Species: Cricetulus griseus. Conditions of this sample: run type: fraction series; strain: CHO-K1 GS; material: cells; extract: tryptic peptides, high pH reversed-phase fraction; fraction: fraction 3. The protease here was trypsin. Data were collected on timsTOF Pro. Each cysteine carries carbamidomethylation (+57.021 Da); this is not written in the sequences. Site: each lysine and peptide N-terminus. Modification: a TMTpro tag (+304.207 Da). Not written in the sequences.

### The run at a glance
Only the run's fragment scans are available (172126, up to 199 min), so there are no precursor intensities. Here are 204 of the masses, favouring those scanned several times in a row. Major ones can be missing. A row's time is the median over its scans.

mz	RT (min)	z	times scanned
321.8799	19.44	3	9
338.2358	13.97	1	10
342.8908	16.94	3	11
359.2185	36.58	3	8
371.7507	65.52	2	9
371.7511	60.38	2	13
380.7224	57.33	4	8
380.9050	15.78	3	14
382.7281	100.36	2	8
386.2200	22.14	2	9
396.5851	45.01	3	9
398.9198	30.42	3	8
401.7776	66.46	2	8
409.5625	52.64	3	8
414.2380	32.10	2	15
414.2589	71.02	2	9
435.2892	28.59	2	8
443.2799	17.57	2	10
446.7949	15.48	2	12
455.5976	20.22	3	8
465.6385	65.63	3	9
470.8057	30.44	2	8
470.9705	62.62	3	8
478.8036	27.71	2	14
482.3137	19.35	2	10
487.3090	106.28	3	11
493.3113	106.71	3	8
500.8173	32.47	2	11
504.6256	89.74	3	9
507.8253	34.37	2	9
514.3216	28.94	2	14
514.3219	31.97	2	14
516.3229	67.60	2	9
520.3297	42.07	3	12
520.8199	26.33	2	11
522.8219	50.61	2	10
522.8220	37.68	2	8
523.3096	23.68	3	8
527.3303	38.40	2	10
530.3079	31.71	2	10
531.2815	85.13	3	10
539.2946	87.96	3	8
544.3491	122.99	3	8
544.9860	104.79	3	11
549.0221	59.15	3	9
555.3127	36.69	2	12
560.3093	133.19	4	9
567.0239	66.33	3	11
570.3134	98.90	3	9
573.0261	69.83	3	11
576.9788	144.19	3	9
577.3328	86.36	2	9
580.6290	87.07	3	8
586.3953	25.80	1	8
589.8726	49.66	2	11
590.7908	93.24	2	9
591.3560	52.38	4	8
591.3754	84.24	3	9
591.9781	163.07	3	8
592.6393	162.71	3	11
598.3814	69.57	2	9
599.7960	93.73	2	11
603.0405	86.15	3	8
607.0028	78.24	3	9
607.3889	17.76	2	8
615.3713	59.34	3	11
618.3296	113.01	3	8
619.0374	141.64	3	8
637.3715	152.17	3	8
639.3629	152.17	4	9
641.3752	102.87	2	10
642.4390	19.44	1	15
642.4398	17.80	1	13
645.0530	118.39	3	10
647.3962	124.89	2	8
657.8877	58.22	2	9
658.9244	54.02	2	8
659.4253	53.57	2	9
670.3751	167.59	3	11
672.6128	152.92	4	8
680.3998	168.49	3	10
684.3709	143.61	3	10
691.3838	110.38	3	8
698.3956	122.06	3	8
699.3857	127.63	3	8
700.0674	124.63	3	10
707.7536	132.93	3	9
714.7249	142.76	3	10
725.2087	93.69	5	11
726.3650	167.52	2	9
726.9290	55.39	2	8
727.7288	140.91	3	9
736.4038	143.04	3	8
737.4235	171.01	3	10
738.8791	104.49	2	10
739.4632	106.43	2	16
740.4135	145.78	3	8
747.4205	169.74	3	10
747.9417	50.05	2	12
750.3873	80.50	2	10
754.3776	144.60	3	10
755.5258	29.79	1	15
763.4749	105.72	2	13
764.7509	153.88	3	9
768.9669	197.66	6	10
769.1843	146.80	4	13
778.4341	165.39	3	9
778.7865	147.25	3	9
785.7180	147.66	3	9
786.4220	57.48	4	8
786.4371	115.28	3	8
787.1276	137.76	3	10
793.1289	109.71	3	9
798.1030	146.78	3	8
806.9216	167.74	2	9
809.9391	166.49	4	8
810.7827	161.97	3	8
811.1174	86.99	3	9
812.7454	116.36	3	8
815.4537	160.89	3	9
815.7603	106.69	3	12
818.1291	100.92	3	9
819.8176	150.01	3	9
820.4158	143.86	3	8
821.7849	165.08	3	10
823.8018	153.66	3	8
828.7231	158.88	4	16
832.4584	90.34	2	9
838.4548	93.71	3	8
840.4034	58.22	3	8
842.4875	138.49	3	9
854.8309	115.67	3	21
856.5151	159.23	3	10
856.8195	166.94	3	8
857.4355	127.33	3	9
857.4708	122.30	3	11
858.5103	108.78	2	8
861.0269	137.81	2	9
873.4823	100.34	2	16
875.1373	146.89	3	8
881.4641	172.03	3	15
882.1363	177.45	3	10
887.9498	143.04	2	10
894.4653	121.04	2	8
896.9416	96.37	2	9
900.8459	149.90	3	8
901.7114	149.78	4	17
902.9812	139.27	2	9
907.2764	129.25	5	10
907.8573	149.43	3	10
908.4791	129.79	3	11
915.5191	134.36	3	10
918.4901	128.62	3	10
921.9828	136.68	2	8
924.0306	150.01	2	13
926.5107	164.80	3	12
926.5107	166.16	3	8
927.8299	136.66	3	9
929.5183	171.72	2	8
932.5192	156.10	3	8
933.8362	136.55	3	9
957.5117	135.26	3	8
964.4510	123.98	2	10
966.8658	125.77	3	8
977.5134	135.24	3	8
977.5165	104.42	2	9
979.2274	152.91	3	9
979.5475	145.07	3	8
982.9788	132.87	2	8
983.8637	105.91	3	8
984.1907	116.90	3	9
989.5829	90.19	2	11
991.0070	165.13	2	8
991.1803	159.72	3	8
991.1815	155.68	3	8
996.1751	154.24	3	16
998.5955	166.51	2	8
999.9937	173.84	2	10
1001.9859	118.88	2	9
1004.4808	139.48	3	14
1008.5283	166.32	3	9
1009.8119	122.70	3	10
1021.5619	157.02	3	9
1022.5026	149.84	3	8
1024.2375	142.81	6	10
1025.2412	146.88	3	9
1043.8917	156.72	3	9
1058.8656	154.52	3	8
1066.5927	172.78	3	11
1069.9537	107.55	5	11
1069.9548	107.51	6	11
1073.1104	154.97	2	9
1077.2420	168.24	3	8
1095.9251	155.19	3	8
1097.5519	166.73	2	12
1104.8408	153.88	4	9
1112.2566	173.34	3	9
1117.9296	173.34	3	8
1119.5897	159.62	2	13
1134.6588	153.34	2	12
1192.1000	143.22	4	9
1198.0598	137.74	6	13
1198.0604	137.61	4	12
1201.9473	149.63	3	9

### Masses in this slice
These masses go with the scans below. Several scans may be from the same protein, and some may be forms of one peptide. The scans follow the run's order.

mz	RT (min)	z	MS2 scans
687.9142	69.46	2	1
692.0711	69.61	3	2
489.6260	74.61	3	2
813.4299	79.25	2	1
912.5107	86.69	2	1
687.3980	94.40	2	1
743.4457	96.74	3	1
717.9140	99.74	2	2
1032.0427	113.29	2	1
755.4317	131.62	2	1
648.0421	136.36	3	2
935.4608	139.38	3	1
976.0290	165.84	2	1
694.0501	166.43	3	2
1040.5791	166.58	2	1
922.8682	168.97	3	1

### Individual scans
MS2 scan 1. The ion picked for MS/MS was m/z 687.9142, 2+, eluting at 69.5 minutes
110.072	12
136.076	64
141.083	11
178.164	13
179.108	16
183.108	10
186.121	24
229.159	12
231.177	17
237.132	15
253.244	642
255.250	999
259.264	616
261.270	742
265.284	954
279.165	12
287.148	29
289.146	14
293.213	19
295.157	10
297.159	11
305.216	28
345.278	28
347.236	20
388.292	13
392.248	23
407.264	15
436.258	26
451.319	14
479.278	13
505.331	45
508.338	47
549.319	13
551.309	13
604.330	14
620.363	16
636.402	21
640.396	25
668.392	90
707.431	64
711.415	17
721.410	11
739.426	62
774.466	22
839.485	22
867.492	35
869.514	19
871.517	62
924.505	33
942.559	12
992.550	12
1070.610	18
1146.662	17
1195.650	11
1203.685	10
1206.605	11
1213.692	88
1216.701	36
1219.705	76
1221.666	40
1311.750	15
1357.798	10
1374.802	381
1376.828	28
Ion assignments:
451.319 y1 +K
508.338 y2 +G
636.402 y3 +Q
707.431 y4 +A
392.248 b1 +S
505.331 b2 +L
668.392 b3 +Y
739.426 b4 +A
867.492 b5 +Q
924.505 b6 +G
721.410 b4-18
640.396 a3
136.076 imm Y
305.216 whole tag
Peptide call: SLYAQGK (leaning)
Protein: 60S ribosomal protein L36a-like isoform X2 (Rpl36al, A0A9J7G205), if the peptide is right

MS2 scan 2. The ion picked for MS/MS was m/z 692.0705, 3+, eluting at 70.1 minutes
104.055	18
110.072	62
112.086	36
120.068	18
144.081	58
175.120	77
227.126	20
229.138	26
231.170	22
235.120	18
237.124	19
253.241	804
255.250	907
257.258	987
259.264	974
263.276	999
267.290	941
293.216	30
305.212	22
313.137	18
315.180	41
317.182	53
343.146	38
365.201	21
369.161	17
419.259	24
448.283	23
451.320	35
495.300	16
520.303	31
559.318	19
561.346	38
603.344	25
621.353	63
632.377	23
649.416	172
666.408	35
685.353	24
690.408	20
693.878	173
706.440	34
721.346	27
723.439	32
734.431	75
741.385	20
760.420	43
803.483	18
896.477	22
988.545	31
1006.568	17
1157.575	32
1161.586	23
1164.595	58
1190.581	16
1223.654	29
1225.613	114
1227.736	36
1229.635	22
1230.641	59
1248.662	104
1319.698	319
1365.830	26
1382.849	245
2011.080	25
Ion assignments:
451.320 y1 +K
723.439 y4 +SGQ
561.346 b2 +QQ
632.377 b3 +A
760.420 b4 +Q
988.545 b6 +VE
110.072 imm H
Peptide call: QQAQVEIIHSGQK (leaning)
Protein: Vacuolar protein sorting 13C (A0A8C2M076), if the peptide is right

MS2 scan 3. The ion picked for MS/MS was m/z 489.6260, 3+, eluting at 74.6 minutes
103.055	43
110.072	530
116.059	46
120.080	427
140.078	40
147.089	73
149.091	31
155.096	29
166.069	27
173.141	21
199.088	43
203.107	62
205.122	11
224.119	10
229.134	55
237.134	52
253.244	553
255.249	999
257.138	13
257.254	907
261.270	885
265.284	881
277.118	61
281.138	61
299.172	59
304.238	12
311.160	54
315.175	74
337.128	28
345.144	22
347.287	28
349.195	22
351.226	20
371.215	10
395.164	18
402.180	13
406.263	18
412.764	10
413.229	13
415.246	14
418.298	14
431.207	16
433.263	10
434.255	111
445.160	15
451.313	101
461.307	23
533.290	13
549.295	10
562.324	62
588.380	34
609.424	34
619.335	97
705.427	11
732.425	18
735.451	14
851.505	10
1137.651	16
Ion assignments:
451.313 y1 +K
588.380 y2 +H
735.451 y3 +F
434.255 b1 +E
562.324 b2 +Q
619.335 b3 +G
732.425 b4 +L
406.263 a1
299.172 QGL internal
110.072 imm H
120.080 imm F
Peptide call: EQGLFHK (confident)
Protein: Vacuolar protein sorting 13C (A0A8C2M076)

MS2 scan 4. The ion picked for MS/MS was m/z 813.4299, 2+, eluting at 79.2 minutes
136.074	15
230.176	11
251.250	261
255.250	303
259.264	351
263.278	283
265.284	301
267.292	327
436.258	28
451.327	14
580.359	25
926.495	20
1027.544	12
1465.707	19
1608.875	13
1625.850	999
Ion assignments:
451.327 y1 +K
580.359 y2 +E
926.495 y5 +SCV
1027.544 y6 +T
436.258 b1 +M
1625.850 precursor
136.074 imm Y
Peptide call: MYTSCVEK (fairly confident)
Protein: Ubiquinol-cytochrome c reductase complex chaperone CBP3-like (I79_007512, G3HAQ4)

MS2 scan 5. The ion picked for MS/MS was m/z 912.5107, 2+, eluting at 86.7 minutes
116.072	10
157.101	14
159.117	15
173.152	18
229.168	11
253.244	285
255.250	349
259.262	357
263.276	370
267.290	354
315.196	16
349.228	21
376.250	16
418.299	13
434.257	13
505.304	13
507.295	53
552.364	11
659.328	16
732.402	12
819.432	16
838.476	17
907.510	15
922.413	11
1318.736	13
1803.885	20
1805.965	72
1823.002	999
Ion assignments:
552.364 y2 +TK
376.250 b1 +A
507.295 b2 +M
732.402 b4 +PQ
819.432 b5 +S
Peptide call: AMPQSPENITK (fairly confident)
Protein: Vacuolar protein sorting 13C (A0A8C2M076)

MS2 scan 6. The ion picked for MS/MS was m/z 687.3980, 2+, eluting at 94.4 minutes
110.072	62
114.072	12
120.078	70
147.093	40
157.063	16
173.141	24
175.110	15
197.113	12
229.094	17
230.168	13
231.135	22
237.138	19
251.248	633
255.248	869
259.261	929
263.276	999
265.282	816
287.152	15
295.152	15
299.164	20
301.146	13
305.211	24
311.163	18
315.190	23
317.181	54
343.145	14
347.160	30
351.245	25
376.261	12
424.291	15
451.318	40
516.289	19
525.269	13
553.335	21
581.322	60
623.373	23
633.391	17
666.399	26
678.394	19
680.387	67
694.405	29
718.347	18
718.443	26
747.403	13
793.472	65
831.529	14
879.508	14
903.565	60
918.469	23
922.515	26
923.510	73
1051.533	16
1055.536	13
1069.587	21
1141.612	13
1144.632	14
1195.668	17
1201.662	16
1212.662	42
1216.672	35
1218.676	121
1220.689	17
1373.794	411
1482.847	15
Ion assignments:
451.318 y1 +K
623.373 y3 +GD
680.387 y4 +G
793.472 y5 +L
922.515 y6 +E
581.322 b2 +FE
694.405 b3 +L
424.291 a1
553.335 a2
678.394 precursor-18^2
1373.794 precursor
120.078 imm F
305.211 whole tag
Peptide call: FELGGDK (leaning)
Protein: 60S ribosomal protein L36a-like isoform X2 (Rpl36al, A0A9J7G205), if the peptide is right

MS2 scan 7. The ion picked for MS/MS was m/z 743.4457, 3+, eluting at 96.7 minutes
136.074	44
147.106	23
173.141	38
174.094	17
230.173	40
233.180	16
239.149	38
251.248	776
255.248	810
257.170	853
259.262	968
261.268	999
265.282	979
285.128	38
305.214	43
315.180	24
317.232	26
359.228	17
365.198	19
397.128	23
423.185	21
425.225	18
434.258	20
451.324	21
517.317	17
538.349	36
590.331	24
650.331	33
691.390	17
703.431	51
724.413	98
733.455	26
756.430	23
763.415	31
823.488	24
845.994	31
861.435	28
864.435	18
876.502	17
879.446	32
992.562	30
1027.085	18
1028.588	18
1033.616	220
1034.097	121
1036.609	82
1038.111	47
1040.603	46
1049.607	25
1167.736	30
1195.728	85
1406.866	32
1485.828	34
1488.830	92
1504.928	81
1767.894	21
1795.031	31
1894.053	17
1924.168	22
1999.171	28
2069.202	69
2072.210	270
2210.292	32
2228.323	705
Ion assignments:
451.324 y1 +K
538.349 y2 +S
724.413 y4 +GE
823.488 y5 +V
1033.616 y7 +PL
517.317 y7^2
733.455 y8^2 +K
434.258 b1 +E
650.331 b3 +SE
763.415 b4 +L
1195.728 b5 +K
703.431 b7^2 +PL
1504.928 b8 +V
845.994 b10^2 +GE
2228.323 precursor
305.214 whole tag
Peptide call: ESELKPLVGESK (fairly confident)
Protein: Vacuolar protein sorting 13C (A0A8C2M076)

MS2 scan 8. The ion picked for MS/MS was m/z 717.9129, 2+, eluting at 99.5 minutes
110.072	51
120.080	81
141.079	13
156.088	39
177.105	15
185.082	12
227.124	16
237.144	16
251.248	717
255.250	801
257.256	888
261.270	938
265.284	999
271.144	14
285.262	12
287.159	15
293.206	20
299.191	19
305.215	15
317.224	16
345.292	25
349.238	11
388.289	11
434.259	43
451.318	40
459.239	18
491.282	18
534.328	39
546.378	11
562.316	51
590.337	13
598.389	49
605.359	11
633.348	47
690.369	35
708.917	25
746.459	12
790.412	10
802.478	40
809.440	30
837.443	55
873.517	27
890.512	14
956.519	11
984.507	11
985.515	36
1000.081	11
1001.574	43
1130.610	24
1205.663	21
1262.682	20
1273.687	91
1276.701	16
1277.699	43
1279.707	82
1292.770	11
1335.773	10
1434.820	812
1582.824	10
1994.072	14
Ion assignments:
451.318 y1 +K
598.389 y2 +F
802.478 y4 +GF
873.517 y5 +A
1001.574 y7 +GA
434.259 b1 +E
491.282 b2 +G
562.316 b3 +A
633.348 b4 +A
690.369 b5 +G
837.443 b6 +F
984.507 b7 +F
534.328 a3
605.359 a4
956.519 a7
708.917 precursor-18^2
1434.820 precursor
120.080 imm F
305.215 whole tag
Peptide call: EGAAGFFK (fairly confident)
Protein: Vacuolar protein sorting 13C (A0A8C2M076)

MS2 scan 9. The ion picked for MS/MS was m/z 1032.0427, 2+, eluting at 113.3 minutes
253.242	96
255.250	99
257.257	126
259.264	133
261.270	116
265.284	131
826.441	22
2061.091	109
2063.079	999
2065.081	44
Ion assignments:
826.441 b4
2063.079 precursor
Peptide call: LYMNPCAESELK (tentative)
Protein: Vacuolar protein sorting 13C (A0A8C2M076), if the peptide is right

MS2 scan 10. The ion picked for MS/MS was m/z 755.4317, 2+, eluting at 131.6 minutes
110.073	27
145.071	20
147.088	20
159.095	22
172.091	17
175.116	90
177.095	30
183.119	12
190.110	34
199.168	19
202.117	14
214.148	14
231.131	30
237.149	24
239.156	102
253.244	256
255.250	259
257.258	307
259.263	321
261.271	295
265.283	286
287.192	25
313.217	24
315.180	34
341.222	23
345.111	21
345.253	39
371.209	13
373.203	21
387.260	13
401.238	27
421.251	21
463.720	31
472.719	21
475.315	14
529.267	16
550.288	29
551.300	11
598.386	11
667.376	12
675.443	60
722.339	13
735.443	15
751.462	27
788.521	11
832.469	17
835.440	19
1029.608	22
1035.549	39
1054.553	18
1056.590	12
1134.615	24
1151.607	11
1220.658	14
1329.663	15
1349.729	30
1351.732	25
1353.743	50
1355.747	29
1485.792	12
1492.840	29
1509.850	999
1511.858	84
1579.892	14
Ion assignments:
175.116 y1 +R
421.251 y3 +VF
550.288 y4 +E
722.339 y6 +GD
835.440 y7 +L
1035.549 y9 +SI
1134.615 y10 +V
475.315 b2 +AV
675.443 b4 +SI
788.521 b5 +L
1509.850 precursor
Peptide call: AVSILGDEVFR (fairly confident)
Protein: Vacuolar protein sorting 13C (A0A8C2M076)

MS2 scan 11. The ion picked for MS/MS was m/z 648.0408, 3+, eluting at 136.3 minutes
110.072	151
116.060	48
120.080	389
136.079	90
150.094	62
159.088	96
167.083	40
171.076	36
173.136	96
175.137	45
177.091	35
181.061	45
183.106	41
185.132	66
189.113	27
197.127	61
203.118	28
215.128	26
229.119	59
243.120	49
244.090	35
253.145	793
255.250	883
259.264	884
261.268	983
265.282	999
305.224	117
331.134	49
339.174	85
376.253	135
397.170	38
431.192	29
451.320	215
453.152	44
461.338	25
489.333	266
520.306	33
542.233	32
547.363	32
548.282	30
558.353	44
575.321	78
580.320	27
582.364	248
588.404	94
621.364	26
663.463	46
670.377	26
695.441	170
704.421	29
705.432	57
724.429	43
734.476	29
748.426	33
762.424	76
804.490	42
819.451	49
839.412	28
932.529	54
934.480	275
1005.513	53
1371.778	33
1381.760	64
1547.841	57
Ion assignments:
451.320 y1 +K
582.364 y2 +M
695.441 y3 +L
376.253 b1 +A
489.333 b2 +L
704.421 b4 +SQ
819.451 b5 +D
934.480 b6 +D
558.353 b3-18
461.338 a2
Peptide call: ALSQDDLTVLMK (confident)
Protein: Vacuolar protein sorting 13C (A0A8C2M076)

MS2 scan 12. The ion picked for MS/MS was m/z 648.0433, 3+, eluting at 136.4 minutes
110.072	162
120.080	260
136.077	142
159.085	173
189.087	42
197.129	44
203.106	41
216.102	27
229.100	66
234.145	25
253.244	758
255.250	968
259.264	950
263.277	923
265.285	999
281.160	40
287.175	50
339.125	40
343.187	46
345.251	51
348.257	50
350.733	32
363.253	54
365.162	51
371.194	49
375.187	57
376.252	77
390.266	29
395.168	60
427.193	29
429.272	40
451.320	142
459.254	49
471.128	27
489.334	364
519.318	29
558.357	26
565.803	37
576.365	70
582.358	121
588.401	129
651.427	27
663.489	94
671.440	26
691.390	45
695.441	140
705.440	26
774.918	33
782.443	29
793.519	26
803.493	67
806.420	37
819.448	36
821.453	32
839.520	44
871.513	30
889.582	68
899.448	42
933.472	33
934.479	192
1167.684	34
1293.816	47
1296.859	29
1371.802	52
Same precursor as scan 11 and at about the same time. Shared peaks include that scan's b1, b2, b5, b6, y1, y2 and y3.
Ion assignments:
451.320 y1 +K
582.358 y2 +M
695.441 y3 +L
376.252 b1 +A
489.334 b2 +L
576.365 b3 +S
819.448 b5 +QD
934.479 b6 +D
558.357 b3-18
348.257 a1
Peptide call: ALSQDDLTVLMK (fairly confident)
Protein: Vacuolar protein sorting 13C (A0A8C2M076)

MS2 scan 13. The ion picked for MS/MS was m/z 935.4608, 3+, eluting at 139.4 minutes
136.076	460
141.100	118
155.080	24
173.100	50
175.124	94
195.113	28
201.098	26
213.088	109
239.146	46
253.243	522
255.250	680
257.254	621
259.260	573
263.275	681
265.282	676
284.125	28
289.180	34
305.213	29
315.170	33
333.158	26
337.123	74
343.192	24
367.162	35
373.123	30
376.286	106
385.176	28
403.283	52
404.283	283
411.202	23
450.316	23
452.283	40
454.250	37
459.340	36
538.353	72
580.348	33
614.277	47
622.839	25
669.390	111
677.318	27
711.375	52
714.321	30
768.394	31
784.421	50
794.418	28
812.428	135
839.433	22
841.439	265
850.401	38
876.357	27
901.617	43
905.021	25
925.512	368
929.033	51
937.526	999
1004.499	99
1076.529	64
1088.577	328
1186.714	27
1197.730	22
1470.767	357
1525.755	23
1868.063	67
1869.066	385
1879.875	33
Ion assignments:
538.353 y2 +SK
669.390 y3 +M
784.421 y4 +D
841.439 y5 +G
1004.499 y6 +Y
1879.875 y15
452.283 b1 +F
580.348 b2 +Q
711.375 b3 +M
812.428 b4 +T
925.512 b5 +L
1088.577 b6 +Y
850.401 y14-17^2
794.418 b4-18
1525.755 b11-18
284.125 PDA internal
136.076 imm Y
305.213 whole tag
Peptide call: FQMTLYPDATAGEAYGDMSK (confident)
Protein: Vacuolar protein sorting 13C (A0A8C2M076)

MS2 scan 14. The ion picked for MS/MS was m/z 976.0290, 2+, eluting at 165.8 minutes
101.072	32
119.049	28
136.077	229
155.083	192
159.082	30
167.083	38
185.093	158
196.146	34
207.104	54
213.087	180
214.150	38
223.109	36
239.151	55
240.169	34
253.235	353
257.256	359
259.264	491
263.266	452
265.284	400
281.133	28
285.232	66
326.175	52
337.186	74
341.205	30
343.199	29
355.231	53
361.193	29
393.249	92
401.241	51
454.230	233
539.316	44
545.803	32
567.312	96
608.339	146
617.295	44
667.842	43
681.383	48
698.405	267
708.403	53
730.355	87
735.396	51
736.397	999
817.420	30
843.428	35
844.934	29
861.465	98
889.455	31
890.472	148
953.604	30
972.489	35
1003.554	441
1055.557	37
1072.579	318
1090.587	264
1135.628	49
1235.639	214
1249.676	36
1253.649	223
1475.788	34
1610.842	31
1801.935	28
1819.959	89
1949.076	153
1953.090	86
Ion assignments:
698.405 y6
861.465 y7 +Y
608.339 b3 +TAM
736.397 b4 +Q
890.472 b6 +PG
1003.554 b7 +I
1090.587 b8 +S
1253.649 b9 +Y
1819.959 b14
355.231 y3-18
681.383 y6-17
1072.579 b8-18
1235.639 b9-18
1801.935 b14-18
708.403 a4
155.083 PG internal
185.093 PD-28 internal
213.087 PD internal
454.230 PDIQ internal
567.312 PDIQL internal
101.072 imm Q
136.077 imm Y
Peptide call: TAMQPGISYPDIQLL (confident)
Protein: Vacuolar protein sorting 13C (A0A8C2M076)

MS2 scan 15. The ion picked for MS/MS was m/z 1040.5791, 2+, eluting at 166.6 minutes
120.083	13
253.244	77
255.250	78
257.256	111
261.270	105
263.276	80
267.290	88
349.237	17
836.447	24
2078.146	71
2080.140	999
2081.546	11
Ion assignments:
836.447 b5
2080.140 precursor
120.083 imm F
Peptide call: AMITDPEVVFVANLTR (tentative)
Protein: Vacuolar protein sorting 13C (A0A8C2M076), if the peptide is right

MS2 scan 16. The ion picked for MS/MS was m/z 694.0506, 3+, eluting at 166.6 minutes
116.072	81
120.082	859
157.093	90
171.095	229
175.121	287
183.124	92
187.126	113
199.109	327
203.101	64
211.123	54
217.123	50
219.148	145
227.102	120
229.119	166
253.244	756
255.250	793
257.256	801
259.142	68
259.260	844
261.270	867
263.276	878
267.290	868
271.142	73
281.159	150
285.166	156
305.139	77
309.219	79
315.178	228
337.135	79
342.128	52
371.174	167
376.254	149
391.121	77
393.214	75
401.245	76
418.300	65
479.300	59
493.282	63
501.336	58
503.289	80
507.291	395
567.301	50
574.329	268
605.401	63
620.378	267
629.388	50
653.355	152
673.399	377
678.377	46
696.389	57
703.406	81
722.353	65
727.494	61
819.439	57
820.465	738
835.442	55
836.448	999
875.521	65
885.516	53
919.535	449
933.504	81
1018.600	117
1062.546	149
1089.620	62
Ion assignments:
175.121 y1 +R
503.289 y4 +NLT
574.329 y5 +A
673.399 y6 +V
820.465 y7 +F
919.535 y8 +V
1018.600 y9 +V
376.254 b1 +A
507.291 b2 +M
620.378 b3 +I
836.448 b5 +TD
933.504 b6 +P
1062.546 b7 +E
259.142 y2-17
703.406 b4-18
479.300 a2
342.128 DPE internal
120.082 imm F
Peptide call: AMITDPEVVFVANLTR (confident)
Protein: Vacuolar protein sorting 13C (A0A8C2M076)

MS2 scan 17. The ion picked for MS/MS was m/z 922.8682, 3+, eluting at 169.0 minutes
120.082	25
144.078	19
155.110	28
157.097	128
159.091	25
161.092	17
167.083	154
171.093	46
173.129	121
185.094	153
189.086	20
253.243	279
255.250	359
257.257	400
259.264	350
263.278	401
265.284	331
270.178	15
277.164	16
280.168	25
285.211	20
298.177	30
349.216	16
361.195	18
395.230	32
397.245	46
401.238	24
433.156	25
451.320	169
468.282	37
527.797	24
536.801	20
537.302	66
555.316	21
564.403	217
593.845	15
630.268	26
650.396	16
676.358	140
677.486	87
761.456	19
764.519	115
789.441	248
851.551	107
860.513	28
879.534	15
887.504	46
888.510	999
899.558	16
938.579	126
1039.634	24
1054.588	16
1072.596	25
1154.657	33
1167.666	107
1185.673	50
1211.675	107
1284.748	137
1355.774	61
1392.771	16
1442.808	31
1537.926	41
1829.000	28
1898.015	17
Ion assignments:
451.320 y1 +K
564.403 y2 +L
677.486 y3 +L
764.519 y4 +S
851.551 y5 +S
938.579 y6 +S
1039.634 y7 +T
1154.657 y8 +D
1211.675 y9 +G
1167.666 y20^2
676.358 b3 +QQD
789.441 b4 +I
888.510 b5 +V
1072.596 b7 +PS
1185.673 b8 +L
1284.748 b9 +V
1355.774 b10 +A
1442.808 b11 +S
1829.000 b15
1054.588 b7-18
1898.015 b16-18
860.513 a5
161.092 TS-28 internal
189.086 TS internal
298.177 PSL internal
397.245 IVPS internal
401.238 SSLL internal
468.282 PSLVA internal
555.316 PSLVAS internal
Peptide call: QQDIVPSLVASIGDTSSSLLK (confident)
Protein: Vacuolar protein sorting 13C (A0A8C2M076)

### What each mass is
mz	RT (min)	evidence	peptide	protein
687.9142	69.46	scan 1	SLYAQGK (uncertain)	Rpl36al, if the peptide is right
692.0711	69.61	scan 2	QQAQVEIIHSGQK (uncertain)	Vacuolar protein sorting 13C (A0A8C2M076), if the peptide is right
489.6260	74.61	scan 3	EQGLFHK	Vacuolar protein sorting 13C (A0A8C2M076)
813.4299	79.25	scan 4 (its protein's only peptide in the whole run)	MYTSCVEK	Ubiquinol-cytochrome c reductase complex chaperone CBP3-like (G3HAQ4) (rests on one peptide)
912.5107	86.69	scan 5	AMPQSPENITK	Vacuolar protein sorting 13C (A0A8C2M076)
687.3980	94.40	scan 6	FELGGDK (uncertain)	Rpl36al, if the peptide is right
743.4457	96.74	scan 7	ESELKPLVGESK	Vacuolar protein sorting 13C (A0A8C2M076)
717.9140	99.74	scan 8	EGAAGFFK	Vacuolar protein sorting 13C (A0A8C2M076)
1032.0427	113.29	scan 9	LYMNPCAESELK (uncertain)	Vacuolar protein sorting 13C (A0A8C2M076), if the peptide is right
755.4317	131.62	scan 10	AVSILGDEVFR	Vacuolar protein sorting 13C (A0A8C2M076)
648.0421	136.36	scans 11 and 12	ALSQDDLTVLMK	Vacuolar protein sorting 13C (A0A8C2M076)
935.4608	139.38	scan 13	FQMTLYPDATAGEAYGDMSK	Vacuolar protein sorting 13C (A0A8C2M076)
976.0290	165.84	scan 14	TAMQPGISYPDIQLL	Vacuolar protein sorting 13C (A0A8C2M076)
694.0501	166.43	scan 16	AMITDPEVVFVANLTR	Vacuolar protein sorting 13C (A0A8C2M076)
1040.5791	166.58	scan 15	AMITDPEVVFVANLTR (uncertain)	Vacuolar protein sorting 13C (A0A8C2M076), if the peptide is right
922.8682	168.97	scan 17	QQDIVPSLVASIGDTSSSLLK	Vacuolar protein sorting 13C (A0A8C2M076)

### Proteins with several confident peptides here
- Scans 3, 5, 7, 8, 10, 11, 12, 13, 14, 16 and 17: 10 peptides of Vacuolar protein sorting 13C (A0A8C2M076). These scans cover residues 588-608, 1298-1312, 1563-1574, 1654-1684, 1862-1873, 2055-2065, 2095-2110, 3535-3542 and 3682-3688 of its 3742 residues. Scans 2, 9 and 15 may belong here too.